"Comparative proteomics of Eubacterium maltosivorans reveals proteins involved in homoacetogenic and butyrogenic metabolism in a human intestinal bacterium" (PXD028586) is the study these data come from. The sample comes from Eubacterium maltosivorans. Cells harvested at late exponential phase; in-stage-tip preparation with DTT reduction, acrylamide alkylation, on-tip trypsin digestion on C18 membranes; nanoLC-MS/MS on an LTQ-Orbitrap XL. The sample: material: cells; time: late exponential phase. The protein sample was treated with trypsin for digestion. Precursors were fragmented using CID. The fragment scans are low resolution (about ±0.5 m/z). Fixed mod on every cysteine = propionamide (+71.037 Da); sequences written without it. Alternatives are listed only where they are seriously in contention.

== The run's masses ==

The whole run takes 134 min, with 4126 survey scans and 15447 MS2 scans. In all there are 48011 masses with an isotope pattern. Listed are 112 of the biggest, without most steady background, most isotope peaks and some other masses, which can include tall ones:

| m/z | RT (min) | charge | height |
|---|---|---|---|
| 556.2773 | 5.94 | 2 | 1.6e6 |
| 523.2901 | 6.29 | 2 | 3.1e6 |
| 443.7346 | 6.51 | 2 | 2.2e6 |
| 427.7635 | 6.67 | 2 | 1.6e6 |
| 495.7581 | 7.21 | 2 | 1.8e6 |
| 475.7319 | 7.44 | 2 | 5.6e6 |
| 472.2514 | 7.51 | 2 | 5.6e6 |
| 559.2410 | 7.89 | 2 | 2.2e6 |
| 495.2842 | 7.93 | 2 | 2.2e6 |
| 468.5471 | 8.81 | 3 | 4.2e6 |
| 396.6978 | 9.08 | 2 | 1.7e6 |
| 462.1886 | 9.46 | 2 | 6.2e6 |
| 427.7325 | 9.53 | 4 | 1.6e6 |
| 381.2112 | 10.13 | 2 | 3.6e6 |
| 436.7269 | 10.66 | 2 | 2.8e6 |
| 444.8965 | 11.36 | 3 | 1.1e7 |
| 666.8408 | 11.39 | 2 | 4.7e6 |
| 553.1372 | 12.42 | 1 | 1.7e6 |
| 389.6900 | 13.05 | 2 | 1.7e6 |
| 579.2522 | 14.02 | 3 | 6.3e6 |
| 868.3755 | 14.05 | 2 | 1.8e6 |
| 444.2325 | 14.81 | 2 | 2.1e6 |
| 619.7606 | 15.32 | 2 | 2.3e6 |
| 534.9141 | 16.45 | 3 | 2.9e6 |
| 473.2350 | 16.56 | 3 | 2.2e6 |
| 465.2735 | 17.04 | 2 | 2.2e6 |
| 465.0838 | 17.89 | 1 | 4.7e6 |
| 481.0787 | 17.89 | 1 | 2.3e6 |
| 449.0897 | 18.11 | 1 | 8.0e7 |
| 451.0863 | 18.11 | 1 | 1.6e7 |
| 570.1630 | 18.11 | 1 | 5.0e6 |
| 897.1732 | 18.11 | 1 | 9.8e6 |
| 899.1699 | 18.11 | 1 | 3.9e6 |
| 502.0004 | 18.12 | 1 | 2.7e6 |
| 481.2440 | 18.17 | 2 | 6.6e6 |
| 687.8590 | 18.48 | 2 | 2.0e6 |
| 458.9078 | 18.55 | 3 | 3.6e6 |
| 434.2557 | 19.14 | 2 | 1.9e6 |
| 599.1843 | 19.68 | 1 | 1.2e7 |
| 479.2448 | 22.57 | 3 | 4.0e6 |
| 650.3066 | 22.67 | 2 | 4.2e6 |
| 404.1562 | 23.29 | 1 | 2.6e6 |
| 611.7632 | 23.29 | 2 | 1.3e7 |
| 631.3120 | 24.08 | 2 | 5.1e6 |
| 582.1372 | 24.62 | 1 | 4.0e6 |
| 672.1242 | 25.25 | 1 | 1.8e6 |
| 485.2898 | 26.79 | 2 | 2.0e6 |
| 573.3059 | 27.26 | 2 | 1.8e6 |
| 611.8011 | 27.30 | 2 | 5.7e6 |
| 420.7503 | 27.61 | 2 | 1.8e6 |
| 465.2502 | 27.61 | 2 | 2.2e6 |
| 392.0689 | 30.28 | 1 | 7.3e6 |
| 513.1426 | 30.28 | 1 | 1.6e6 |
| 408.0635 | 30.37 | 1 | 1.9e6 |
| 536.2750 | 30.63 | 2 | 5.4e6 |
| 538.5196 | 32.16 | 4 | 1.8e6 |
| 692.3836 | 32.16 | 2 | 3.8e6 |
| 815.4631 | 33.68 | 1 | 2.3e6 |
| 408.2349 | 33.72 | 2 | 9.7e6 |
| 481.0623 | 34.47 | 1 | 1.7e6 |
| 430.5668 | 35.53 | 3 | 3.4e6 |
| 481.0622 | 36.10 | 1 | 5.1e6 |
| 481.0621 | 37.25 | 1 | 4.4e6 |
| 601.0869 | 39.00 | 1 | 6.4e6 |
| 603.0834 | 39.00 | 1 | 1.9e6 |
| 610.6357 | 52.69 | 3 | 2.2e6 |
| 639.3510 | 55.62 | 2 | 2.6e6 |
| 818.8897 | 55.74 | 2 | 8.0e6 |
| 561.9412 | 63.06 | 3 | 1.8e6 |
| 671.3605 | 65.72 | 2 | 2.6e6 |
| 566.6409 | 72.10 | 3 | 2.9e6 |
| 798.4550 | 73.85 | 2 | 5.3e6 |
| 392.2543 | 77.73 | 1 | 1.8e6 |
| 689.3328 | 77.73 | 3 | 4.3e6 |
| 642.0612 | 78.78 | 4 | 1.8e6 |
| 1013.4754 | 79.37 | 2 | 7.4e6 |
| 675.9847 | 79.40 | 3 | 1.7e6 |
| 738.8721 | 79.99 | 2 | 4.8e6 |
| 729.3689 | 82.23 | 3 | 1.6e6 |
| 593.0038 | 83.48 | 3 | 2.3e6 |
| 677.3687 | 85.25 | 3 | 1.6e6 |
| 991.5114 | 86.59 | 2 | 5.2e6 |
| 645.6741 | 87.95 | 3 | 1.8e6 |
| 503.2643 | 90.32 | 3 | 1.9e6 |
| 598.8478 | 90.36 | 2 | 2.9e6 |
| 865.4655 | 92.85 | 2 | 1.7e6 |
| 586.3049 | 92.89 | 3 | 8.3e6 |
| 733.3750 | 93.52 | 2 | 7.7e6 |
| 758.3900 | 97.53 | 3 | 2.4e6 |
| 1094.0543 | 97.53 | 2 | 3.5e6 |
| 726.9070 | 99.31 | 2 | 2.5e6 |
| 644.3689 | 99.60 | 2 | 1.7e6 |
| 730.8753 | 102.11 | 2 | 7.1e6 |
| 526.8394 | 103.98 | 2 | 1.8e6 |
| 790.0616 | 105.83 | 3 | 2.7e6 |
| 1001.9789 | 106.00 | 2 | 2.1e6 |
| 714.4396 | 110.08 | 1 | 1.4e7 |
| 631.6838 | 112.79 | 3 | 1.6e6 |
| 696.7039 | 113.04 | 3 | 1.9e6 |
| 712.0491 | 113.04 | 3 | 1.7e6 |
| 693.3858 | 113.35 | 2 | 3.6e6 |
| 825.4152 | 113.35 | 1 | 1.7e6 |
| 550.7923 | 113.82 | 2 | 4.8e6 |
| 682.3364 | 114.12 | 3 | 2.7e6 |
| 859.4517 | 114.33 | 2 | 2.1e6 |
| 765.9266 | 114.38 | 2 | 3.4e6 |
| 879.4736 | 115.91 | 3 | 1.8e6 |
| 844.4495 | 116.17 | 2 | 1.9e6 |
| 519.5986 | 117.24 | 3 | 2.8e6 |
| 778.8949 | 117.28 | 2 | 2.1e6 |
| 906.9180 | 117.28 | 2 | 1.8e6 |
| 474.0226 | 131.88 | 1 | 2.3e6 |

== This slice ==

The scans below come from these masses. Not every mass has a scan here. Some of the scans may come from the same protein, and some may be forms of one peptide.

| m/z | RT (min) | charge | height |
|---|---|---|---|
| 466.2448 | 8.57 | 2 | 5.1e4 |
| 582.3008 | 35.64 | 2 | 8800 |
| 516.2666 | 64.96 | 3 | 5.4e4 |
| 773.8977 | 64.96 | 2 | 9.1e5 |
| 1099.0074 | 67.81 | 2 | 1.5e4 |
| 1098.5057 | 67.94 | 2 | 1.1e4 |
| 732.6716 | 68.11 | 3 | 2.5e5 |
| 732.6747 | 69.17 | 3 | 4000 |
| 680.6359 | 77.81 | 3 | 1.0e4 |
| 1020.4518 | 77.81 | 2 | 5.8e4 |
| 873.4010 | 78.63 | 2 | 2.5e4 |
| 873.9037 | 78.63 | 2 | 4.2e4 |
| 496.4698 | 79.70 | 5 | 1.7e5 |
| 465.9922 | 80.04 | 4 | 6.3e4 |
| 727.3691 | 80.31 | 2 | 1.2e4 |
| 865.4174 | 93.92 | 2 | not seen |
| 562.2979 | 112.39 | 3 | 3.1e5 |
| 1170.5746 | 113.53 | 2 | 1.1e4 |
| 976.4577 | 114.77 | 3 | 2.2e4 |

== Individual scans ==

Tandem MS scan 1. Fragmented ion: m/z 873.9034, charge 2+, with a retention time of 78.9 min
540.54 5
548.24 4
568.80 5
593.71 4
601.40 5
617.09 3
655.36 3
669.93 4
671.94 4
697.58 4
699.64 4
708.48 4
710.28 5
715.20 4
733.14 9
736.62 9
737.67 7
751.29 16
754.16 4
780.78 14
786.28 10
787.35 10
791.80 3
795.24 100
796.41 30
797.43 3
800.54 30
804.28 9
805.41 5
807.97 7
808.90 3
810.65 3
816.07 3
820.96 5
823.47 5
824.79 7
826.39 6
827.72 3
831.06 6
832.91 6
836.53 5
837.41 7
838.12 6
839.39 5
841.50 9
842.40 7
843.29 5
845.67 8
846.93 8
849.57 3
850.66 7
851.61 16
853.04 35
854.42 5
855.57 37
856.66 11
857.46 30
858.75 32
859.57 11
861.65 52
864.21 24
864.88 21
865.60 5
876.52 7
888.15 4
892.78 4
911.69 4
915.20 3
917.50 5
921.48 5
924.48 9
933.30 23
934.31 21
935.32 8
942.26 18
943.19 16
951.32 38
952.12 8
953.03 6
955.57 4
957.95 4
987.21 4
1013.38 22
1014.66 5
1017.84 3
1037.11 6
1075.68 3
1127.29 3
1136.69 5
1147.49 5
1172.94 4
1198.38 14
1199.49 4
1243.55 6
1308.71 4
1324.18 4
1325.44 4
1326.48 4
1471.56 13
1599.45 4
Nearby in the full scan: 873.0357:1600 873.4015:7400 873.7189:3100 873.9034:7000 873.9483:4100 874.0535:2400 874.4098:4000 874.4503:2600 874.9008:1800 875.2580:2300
Rank 1: GQSFQGQAFPEFM[Oxidation]QK isolated at M+1, probability 0.99
Labelled peaks:
* 795.24 = y6
* 942.26 = y7
* 1013.38 = y8
* 1198.38 = y10
* 1326.48 = y11
* 780.78 = y13++
* 548.24 = b5
* 733.14 = b7
* 804.28 = b8
* 951.32 = b9
* 1471.56 = b13
* 715.20 = b7-H2O
* 786.28 = b8-H2O
* 933.30 = b9-H2O
* 864.21 = prec-H2O++
* 796.41 = y6 isotope
* 805.41 = b8 isotope
* 952.12 = b9 isotope
* 1199.49 = y10 isotope

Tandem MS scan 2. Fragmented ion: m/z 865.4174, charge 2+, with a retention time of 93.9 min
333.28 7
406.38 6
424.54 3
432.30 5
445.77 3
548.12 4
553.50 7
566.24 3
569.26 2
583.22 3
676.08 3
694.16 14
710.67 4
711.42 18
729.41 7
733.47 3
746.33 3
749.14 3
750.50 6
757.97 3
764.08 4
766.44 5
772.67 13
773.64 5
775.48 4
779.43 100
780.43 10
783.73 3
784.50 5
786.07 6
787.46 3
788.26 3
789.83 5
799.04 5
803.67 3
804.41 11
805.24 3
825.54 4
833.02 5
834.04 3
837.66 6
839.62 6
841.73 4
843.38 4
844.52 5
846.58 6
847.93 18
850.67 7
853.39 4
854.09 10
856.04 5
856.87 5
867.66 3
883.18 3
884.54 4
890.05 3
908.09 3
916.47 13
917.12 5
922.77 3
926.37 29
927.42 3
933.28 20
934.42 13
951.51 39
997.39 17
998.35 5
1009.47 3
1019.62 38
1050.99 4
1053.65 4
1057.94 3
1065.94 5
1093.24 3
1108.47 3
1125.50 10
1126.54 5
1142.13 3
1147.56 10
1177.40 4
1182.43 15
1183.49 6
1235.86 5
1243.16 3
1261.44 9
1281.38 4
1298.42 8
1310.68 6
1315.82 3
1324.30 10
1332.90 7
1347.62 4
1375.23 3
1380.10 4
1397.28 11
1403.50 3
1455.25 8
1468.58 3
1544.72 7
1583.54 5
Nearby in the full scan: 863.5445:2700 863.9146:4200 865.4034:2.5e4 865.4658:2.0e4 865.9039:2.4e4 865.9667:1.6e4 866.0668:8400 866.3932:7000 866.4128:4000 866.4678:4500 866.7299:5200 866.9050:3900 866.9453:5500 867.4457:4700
Rank 1: GQSFQGQAFPEFMQK, probability 0.90
Labelled peaks:
* 779.43 = y6
* 926.37 = y7
* 997.39 = y8
* 1125.50 = y9
* 1182.43 = y10
* 1310.68 = y11
* 1544.72 = y13
* 772.67 = y13++
* 548.12 = b5
* 733.47 = b7
* 804.41 = b8
* 951.51 = b9
* 1177.40 = b11
* 1324.30 = b12
* 1583.54 = b14
* 1108.47 = y9-NH3
* 933.28 = b9-H2O
* 780.43 = y6 isotope
* 805.24 = b8 isotope
* 927.42 = y7 isotope
* 998.35 = y8 isotope
* 1126.54 = y9 isotope
* 1183.49 = y10 isotope

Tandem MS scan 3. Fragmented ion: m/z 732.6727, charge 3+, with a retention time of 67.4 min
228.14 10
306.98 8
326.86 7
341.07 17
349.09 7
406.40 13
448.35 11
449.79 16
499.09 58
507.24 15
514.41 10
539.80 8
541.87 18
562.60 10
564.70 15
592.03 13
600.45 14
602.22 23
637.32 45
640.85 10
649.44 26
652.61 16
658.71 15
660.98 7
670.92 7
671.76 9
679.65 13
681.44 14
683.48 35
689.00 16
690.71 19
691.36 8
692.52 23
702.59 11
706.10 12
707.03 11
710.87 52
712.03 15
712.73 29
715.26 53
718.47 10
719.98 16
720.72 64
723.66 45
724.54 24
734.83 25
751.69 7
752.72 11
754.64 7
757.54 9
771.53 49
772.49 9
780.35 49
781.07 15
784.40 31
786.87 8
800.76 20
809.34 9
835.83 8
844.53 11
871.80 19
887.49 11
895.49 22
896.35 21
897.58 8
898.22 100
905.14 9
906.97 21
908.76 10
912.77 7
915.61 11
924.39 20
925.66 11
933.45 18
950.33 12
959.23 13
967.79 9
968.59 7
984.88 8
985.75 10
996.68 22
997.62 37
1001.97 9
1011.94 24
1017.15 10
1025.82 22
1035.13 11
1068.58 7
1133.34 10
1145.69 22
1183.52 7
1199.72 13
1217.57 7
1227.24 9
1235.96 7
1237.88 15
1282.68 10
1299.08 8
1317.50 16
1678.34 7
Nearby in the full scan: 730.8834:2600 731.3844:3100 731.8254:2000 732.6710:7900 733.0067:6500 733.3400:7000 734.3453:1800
Rank 1: RVEDGDIIVADDNFGCGSSR, probability 0.99
Labelled peaks:
* 349.09 = y3
* 637.32 = y6
* 784.40 = y7
* 507.24 = y9++
* 564.70 = y10++
* 600.45 = y11++
* 997.62 = b9
* 499.09 = b9++
* 1068.58 = b10
* 1183.52 = b11
* 780.35 = b14++
* 924.39 = b17++
* 771.53 = b14-H2O++
* 915.61 = b17-H2O++
* 228.14 = a2
* 449.79 = b8++ or y8++
* 640.85 = b12-H2O++ or y12-H2O++

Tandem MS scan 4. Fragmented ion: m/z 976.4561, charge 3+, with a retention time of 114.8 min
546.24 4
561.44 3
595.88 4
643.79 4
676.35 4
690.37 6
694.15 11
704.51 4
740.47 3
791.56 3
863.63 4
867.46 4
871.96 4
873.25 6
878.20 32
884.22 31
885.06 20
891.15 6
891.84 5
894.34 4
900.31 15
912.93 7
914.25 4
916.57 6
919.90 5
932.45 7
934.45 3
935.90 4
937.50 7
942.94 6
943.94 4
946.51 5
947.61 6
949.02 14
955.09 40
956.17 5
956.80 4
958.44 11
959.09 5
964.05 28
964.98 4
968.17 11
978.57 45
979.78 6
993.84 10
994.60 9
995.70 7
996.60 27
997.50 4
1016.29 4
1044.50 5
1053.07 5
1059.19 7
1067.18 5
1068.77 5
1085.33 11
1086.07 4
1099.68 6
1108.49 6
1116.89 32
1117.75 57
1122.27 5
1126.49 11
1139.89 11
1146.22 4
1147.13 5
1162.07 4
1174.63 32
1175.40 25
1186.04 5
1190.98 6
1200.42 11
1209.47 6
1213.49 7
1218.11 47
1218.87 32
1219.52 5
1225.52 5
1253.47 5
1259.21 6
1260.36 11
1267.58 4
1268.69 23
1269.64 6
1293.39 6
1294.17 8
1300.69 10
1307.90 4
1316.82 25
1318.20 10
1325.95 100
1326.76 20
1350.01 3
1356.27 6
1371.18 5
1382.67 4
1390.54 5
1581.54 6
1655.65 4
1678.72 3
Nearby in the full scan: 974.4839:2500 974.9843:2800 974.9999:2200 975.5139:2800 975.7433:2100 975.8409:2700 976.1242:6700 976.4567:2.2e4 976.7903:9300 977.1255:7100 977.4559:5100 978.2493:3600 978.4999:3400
Rank 1: YLNTSDPLELAEHCM[Oxidation]EDIDKEFVK isolated at M+1, probability 0.98
Labelled peaks:
* 947.61 = y15++
* 1116.89 = y18++
* 1174.63 = y19++
* 1218.11 = y20++
* 1268.69 = y21++
* 1325.95 = y22++
* 884.22 = y22+++
* 694.15 = b6
* 1267.58 = b21++
* 1316.82 = y22-H2O++
* 958.44 = b16-H2O++
* 878.20 = y7 or y22-H2O+++

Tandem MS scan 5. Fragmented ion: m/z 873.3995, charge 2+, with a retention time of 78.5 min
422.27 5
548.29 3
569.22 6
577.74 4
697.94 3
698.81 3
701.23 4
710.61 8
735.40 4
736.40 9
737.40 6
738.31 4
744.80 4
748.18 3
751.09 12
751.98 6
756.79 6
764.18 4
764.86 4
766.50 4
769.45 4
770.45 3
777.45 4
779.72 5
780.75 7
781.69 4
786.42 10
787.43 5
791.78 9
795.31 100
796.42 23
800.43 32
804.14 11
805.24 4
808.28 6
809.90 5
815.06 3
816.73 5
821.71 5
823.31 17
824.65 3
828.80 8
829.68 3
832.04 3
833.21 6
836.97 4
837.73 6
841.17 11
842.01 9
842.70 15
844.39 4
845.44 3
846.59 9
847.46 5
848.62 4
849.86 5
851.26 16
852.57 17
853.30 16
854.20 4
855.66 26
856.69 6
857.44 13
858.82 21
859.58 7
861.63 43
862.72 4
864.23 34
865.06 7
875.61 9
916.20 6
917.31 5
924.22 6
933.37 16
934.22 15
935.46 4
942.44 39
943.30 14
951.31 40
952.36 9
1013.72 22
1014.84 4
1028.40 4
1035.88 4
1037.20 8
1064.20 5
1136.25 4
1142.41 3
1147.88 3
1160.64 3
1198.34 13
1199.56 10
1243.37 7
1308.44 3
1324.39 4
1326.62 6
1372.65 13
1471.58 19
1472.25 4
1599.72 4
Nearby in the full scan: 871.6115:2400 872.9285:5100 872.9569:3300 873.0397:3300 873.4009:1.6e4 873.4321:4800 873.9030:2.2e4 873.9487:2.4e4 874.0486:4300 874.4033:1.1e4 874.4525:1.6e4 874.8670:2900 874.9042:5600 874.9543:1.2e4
Relative to scan 2, the neutral mass is about 15.96 Da heavier. Recurring here: scan 2's b5, b8 and b9. Moved by the same mass: that scan's b14 to 1599.72, y6 to 795.31, y7 to 942.44, y10 to 1198.34, y11 to 1326.62.
Rank 1: GQSFQGQAFPEFM[Oxidation]QK, probability 0.99
Labelled peaks:
* 422.27 = y3
* 569.22 = y4
* 795.31 = y6
* 942.44 = y7
* 1198.34 = y10
* 1326.62 = y11
* 548.29 = b5
* 804.14 = b8
* 951.31 = b9
* 1471.58 = b13
* 1599.72 = b14
* 786.42 = b8-H2O
* 933.37 = b9-H2O
* 864.23 = prec-H2O++
* 787.43 = b8-H2O isotope
* 796.42 = y6 isotope
* 805.24 = b8 isotope
* 943.30 = y7 isotope
* 952.36 = b9 isotope

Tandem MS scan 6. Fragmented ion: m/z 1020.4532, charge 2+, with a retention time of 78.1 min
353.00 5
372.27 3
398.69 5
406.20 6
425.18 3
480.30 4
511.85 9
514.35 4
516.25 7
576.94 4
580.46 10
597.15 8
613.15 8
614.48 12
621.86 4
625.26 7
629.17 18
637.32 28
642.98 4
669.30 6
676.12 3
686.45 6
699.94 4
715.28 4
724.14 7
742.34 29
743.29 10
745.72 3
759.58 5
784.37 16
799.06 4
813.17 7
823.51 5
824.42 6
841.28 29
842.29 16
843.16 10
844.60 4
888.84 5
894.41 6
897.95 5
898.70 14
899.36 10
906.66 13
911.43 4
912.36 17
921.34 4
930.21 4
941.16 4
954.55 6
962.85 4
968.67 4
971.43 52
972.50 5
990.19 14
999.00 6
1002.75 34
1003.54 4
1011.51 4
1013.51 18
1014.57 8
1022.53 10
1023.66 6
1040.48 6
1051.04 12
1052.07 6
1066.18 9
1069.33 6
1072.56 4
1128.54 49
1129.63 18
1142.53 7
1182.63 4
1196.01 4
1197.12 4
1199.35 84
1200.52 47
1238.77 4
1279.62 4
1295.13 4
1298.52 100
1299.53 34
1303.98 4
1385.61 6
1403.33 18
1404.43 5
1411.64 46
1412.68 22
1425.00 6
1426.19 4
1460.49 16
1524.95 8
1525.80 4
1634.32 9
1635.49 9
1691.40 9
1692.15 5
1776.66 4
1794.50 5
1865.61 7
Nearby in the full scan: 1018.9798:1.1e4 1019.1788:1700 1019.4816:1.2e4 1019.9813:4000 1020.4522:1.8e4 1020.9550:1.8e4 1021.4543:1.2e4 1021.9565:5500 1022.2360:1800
Relative to scan 3, this peptide measures about 156.10 Da lighter. Recurring here: that scan's y6 and y7. Shifted by that mass: that scan's b9 to 841.28 (b8 here), b10 to 912.36 (b9 here).
Rank 1: VEDGDIIVADDNFGCGSSR, probability 0.99
Labelled peaks:
* 406.20 = y4
* 580.46 = y5
* 637.32 = y6
* 784.37 = y7
* 1013.51 = y9
* 1128.54 = y10
* 1199.35 = y11
* 1298.52 = y12
* 1411.64 = y13
* 906.66 = y17++
* 516.25 = b5
* 629.17 = b6
* 742.34 = b7
* 841.28 = b8
* 912.36 = b9
* 1142.53 = b11
* 1460.49 = b14
* 1865.61 = b18
* 823.51 = b8-H2O
* 894.41 = b9-H2O
* 1385.61 = b13-H2O
* 1011.51 = prec-H2O++
* 743.29 = b7 isotope
* 842.29 = b8 isotope
* 1014.57 = y9 isotope
* 1129.63 = y10 isotope
* 1200.52 = y11 isotope
* 1299.53 = y12 isotope
* 1412.68 = y13 isotope

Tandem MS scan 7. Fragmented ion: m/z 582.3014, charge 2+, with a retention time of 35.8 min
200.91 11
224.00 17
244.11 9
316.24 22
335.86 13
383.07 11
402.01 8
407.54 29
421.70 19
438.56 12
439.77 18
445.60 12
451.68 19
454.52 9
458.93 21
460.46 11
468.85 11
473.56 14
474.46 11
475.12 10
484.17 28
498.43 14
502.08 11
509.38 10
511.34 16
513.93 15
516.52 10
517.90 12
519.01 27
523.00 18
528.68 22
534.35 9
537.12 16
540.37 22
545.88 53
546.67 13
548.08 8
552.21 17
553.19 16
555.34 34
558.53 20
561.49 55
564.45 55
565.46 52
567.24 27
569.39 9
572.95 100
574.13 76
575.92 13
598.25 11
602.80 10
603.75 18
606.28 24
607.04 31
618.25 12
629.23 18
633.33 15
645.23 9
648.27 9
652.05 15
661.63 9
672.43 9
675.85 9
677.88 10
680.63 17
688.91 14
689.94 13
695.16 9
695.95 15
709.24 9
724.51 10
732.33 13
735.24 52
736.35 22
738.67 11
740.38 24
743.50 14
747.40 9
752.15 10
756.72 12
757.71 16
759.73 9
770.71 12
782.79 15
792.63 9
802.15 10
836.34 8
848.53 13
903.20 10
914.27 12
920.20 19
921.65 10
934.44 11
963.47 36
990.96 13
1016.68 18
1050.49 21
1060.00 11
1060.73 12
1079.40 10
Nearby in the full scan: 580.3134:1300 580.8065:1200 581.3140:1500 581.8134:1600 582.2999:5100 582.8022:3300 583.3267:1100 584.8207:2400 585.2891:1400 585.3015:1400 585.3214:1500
Rank 1: ISDIEAQYPK, probability 0.99
Labelled peaks:
* 244.11 = y2
* 606.28 = y5
* 735.24 = y6
* 848.53 = y7
* 963.47 = y8
* 1050.49 = y9
* 316.24 = b3
* 629.23 = b6
* 740.38 = b7-NH3
* 572.95 = prec-H2O++
* 736.35 = y6 isotope

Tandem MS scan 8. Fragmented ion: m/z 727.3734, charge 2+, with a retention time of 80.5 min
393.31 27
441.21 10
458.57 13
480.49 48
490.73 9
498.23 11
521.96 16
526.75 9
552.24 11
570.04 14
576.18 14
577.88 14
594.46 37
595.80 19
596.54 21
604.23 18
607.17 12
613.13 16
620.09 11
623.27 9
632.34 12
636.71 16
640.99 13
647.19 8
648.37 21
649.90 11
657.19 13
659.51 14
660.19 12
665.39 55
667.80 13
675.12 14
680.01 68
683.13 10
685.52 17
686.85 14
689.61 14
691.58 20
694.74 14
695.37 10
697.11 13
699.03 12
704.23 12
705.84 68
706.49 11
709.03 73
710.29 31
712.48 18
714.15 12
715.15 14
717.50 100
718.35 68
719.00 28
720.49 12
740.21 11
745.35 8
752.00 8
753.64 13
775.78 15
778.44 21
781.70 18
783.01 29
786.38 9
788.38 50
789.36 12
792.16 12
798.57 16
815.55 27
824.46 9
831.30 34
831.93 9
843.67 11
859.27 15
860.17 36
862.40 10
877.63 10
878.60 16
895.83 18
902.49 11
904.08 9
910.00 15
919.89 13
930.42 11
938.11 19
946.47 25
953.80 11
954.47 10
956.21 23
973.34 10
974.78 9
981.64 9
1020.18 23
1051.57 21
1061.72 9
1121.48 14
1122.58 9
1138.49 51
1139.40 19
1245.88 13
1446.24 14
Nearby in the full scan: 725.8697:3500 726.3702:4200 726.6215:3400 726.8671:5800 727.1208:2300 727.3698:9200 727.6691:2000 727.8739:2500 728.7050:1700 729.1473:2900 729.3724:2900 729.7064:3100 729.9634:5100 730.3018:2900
Rank 1: ASGVSCVIANSFAR isolated at M+1, probability 0.99
Labelled peaks:
* 393.31 = y3
* 480.49 = y4
* 594.46 = y5
* 665.39 = y6
* 778.44 = y7
* 877.63 = y8
* 1051.57 = y9
* 1138.49 = y10
* 570.04 = y10++
* 691.58 = y13++
* 576.18 = b6
* 788.38 = b8
* 717.50 = prec-H2O++
* 789.36 = b8 isotope
* 1139.40 = y10 isotope

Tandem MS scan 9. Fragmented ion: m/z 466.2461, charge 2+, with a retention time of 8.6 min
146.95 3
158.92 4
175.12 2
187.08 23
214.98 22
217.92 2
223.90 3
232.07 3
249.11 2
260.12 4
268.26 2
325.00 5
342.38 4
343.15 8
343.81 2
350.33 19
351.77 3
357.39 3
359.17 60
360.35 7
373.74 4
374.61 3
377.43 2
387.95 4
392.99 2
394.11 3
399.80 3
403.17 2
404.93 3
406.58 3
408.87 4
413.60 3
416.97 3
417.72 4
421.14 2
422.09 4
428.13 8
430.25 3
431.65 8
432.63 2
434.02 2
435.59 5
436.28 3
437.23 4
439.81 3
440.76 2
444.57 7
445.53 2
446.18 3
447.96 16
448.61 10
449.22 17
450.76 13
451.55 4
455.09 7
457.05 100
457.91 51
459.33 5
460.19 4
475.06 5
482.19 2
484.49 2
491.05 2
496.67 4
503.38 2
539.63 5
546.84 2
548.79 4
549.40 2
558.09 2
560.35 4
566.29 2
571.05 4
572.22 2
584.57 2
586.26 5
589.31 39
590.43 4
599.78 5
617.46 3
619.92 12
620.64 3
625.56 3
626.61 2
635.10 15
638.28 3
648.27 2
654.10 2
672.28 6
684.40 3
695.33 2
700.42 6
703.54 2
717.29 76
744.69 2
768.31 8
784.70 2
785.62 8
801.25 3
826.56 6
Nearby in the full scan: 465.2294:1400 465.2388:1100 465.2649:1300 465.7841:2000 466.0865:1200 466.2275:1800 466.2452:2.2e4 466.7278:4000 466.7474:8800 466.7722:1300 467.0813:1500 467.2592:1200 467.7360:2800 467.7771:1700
Rank 1: DVQNTNLK, probability 0.99
Labelled peaks:
* 260.12 = y2
* 589.31 = y5
* 717.29 = y6
* 359.17 = y6++
* 214.98 = b2
* 343.15 = b3
* 672.28 = b6
* 350.33 = y6-H2O++
* 768.31 = b7-NH3
* 187.08 = a2
* 590.43 = y5 isotope

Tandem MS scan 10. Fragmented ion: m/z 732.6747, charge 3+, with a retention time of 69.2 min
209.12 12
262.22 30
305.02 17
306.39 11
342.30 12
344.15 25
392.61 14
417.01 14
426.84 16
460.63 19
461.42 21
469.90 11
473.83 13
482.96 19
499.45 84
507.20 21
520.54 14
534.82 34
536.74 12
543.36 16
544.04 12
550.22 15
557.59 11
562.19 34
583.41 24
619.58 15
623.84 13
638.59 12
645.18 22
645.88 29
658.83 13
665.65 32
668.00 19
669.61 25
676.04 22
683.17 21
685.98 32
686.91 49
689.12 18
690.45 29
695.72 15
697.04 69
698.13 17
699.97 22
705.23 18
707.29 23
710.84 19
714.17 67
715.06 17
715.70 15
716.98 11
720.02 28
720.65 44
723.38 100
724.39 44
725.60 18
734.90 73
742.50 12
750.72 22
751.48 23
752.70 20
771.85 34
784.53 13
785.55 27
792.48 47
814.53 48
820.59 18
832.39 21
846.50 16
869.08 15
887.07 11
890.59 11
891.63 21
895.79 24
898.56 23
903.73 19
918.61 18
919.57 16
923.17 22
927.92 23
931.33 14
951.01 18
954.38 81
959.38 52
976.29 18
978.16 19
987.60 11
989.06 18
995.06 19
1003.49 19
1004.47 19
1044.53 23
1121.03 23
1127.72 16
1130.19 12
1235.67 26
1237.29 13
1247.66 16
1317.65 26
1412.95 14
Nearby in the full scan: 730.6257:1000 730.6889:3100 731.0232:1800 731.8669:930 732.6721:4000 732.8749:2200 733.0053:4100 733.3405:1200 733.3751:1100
Rank 1: RVEDGDIIVADDNFGCGSSR, probability 0.80
Labelled peaks:
* 262.22 = y2
* 784.53 = y7
* 820.59 = y15++
* 785.55 = b7
* 499.45 = b9++
* 534.82 = b10++
* 898.56 = b8 or y8

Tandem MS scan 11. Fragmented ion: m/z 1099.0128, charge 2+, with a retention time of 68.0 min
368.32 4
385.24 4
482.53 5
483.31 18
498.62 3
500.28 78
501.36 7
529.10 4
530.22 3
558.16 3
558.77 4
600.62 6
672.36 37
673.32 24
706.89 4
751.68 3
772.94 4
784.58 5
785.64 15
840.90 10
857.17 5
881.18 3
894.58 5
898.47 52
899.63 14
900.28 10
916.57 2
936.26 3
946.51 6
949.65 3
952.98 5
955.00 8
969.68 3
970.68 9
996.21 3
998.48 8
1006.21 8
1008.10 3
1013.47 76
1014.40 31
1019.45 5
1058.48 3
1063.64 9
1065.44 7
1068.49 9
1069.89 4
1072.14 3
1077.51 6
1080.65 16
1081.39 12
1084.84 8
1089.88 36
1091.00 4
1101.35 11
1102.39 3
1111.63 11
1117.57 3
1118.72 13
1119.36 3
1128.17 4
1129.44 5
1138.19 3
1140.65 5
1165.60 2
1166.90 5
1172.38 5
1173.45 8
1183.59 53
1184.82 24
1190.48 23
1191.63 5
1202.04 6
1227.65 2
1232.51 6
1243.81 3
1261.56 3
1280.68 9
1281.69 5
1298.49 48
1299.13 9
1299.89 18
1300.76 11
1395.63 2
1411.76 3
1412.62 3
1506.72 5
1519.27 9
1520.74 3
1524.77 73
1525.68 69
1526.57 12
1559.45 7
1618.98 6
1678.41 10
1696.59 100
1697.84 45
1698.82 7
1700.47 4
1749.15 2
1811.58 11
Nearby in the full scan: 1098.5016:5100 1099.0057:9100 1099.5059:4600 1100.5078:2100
Rank 1: RVEDGDIIVADDNFGCGSSR isolated at M+1, probability 0.98
Labelled peaks:
* 1013.47 = y9
* 1298.49 = y12
* 1411.76 = y13
* 1524.77 = y14
* 1696.59 = y16
* 1811.58 = y17
* 385.24 = b3
* 500.28 = b4
* 672.36 = b6
* 785.64 = b7
* 1068.49 = b10
* 1183.59 = b11
* 1412.62 = b13
* 1506.72 = y14-H2O
* 368.32 = b3-NH3
* 483.31 = b4-NH3
* 1165.60 = b11-H2O
* 1280.68 = b12-H2O
* 1395.63 = b13-NH3
* 969.68 = a9
* 898.47 = y8 or b8
* 1089.88 = prec-H2O++
* 501.36 = b4 isotope
* 1014.40 = y9 isotope
* 1525.68 = y14 isotope

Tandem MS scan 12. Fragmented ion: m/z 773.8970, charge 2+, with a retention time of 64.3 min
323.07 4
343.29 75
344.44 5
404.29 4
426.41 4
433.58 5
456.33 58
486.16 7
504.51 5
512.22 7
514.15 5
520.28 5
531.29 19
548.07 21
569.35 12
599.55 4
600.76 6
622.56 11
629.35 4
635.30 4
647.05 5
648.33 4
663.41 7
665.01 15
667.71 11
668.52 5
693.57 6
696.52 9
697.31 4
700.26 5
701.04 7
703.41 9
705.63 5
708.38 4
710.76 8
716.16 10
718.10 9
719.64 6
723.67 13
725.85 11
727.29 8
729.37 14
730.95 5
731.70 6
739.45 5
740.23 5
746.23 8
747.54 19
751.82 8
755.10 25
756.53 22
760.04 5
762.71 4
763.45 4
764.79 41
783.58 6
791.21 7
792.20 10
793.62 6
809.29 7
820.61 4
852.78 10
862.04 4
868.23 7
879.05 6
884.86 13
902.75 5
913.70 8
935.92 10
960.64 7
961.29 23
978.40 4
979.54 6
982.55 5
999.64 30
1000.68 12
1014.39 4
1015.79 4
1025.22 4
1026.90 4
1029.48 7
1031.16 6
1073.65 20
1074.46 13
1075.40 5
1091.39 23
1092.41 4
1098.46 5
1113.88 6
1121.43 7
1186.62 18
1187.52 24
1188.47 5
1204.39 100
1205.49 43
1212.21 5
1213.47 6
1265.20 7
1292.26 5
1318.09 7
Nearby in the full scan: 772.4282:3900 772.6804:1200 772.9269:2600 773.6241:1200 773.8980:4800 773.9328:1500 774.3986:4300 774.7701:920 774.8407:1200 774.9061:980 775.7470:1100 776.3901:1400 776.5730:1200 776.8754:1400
Rank 1: YGNNVDTDVIIPAR, probability 0.99
Labelled peaks:
* 343.29 = y3
* 456.33 = y4
* 569.35 = y5
* 783.58 = y7
* 999.64 = y9
* 548.07 = b5
* 663.41 = b6
* 978.40 = b9
* 1091.39 = b10
* 1204.39 = b11
* 982.55 = y9-NH3
* 531.29 = b5-NH3
* 961.29 = b9-NH3
* 1073.65 = b10-H2O
* 1186.62 = b11-H2O
* 1187.52 = b11-NH3
* 520.28 = a5
* 635.30 = a6
* 764.79 = prec-H2O++
* 1000.68 = y9 isotope
* 1092.41 = b10 isotope
* 1188.47 = b11-NH3 isotope
* 1205.49 = b11 isotope

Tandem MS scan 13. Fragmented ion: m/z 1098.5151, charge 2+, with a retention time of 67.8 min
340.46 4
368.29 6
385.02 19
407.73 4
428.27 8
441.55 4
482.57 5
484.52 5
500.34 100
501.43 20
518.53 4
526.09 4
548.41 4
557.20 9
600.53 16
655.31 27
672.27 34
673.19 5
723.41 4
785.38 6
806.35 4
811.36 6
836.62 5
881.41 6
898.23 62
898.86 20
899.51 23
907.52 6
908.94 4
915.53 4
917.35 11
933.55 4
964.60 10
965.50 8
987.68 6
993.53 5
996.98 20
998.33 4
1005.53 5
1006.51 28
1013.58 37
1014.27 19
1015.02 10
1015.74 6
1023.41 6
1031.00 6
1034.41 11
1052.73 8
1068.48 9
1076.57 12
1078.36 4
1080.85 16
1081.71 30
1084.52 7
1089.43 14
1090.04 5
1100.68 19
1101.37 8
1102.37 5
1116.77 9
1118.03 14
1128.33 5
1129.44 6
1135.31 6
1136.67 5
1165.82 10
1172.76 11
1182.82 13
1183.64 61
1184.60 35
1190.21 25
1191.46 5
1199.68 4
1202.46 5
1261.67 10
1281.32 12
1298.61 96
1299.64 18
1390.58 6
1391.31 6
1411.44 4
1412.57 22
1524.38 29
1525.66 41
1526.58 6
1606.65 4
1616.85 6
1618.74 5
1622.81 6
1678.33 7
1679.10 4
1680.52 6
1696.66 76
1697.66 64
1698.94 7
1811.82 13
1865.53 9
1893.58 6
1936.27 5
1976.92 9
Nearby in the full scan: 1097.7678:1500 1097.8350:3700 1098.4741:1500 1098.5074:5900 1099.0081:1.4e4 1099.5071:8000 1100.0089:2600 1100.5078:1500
Same neutral mass as scan 3, at another charge and at about the same time. Recurring here: that scan's b10, b11 and y11++.
Rank 1: RVEDGDIIVADDNFGCGSSR, probability 0.90
Labelled peaks:
* 898.23 = y8
* 1013.58 = y9
* 1128.33 = y10
* 600.53 = y11++
* 1696.66 = y16
* 1811.82 = y17
* 385.02 = b3
* 500.34 = b4
* 557.20 = b5
* 672.27 = b6
* 785.38 = b7
* 1068.48 = b10
* 1183.64 = b11
* 1412.57 = b13
* 1616.85 = b15
* 1622.81 = y15-NH3
* 368.29 = b3-NH3
* 655.31 = b6-NH3
* 1298.61 = y12 or b12
* 1089.43 = prec-H2O++
* 501.43 = b4 isotope
* 673.19 = b6 isotope
* 1184.60 = b11 isotope
* 1697.66 = y16 isotope

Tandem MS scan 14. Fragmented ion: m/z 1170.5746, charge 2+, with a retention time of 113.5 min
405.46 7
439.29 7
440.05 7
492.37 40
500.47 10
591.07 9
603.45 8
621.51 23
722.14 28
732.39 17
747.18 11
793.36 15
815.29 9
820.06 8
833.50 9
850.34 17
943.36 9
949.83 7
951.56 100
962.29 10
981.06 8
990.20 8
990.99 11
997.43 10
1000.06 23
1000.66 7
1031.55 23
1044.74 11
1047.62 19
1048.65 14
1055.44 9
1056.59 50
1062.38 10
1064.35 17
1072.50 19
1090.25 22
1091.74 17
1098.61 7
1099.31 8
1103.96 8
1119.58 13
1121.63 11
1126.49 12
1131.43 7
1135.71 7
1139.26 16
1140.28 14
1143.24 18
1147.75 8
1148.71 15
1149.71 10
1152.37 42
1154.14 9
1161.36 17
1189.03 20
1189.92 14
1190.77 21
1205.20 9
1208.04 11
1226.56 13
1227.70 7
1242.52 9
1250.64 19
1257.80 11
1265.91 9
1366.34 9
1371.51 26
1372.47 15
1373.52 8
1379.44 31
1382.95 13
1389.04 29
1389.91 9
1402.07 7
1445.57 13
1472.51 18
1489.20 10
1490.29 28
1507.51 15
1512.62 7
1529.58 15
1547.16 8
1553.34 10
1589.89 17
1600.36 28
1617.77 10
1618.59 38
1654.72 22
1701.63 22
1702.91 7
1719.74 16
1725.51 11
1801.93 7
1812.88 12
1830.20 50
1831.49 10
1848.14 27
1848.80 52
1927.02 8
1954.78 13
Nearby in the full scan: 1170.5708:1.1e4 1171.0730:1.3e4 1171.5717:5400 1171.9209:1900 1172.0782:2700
Rank 1: DLIGTDAFQEADITGATEPFTK, probability 0.99
Labelled peaks:
* 492.37 = y4
* 722.14 = y6
* 793.36 = y7
* 850.34 = y8
* 951.56 = y9
* 1064.35 = y10
* 1250.64 = y12
* 1379.44 = y13
* 1507.51 = y14
* 1654.72 = y15
* 1000.06 = y19++
* 1056.59 = y20++
* 833.50 = b8
* 1090.25 = b10
* 1618.59 = b16
* 1719.74 = b17
* 1848.80 = b18
* 815.29 = b8-H2O
* 943.36 = b9-H2O
* 1072.50 = b10-H2O
* 1371.51 = b13-H2O
* 1472.51 = b14-H2O
* 1529.58 = b15-H2O
* 1701.63 = b17-H2O
* 1702.91 = b17-NH3
* 1062.38 = a10
* 1372.47 = b13-H2O isotope

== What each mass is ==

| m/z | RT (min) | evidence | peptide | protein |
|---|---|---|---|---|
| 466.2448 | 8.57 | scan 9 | DVQNTNLK | ilvB |
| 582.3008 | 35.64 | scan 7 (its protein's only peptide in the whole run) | ISDIEAQYPK | Uncharacterized protein (A0A4P9C824) (rests on one peptide) |
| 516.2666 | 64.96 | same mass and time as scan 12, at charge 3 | YGNNVDTDVIIPAR | leuD |
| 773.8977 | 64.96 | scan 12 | YGNNVDTDVIIPAR | leuD |
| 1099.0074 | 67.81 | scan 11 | RVEDGDIIVADDNFGCGSSR isolated at M+1 | leuD |
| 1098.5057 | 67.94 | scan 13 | RVEDGDIIVADDNFGCGSSR | leuD |
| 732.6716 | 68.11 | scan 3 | RVEDGDIIVADDNFGCGSSR | leuD |
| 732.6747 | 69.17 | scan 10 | RVEDGDIIVADDNFGCGSSR (uncertain) | leuD, if the peptide is right |
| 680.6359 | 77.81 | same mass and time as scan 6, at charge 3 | VEDGDIIVADDNFGCGSSR | leuD |
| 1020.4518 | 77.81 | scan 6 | VEDGDIIVADDNFGCGSSR | leuD |
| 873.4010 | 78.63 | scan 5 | GQSFQGQAFPEFM[Oxidation]QK | leuD |
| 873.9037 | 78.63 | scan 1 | GQSFQGQAFPEFM[Oxidation]QK isolated at M+1 | leuD |
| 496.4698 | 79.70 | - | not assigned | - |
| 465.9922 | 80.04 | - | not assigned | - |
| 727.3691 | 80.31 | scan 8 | ASGVSCVIANSFAR isolated at M+1 | leuD |
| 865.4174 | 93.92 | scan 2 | GQSFQGQAFPEFMQK | leuD |
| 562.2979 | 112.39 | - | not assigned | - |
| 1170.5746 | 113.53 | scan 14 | DLIGTDAFQEADITGATEPFTK | ilvB |
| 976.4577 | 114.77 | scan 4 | YLNTSDPLELAEHCM[Oxidation]EDIDKEFVK isolated at M+1 | leuD |

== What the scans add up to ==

- Scans 1, 2, 3, 4, 5, 6, 8, 11, 12 and 13: 6 peptides of 3-isopropylmalate dehydratase small subunit (leuD, A0A4P9C6G9). These scans cover residues 10-67, 76-89 and 133-147 of its 163 residues. Scan 10 may belong here too.
- Scans 9 and 14: 2 peptides of Acetolactate synthase (ilvB, A0A4P9CD69). These scans cover residues 102-123 and 160-167 of its 545 residues.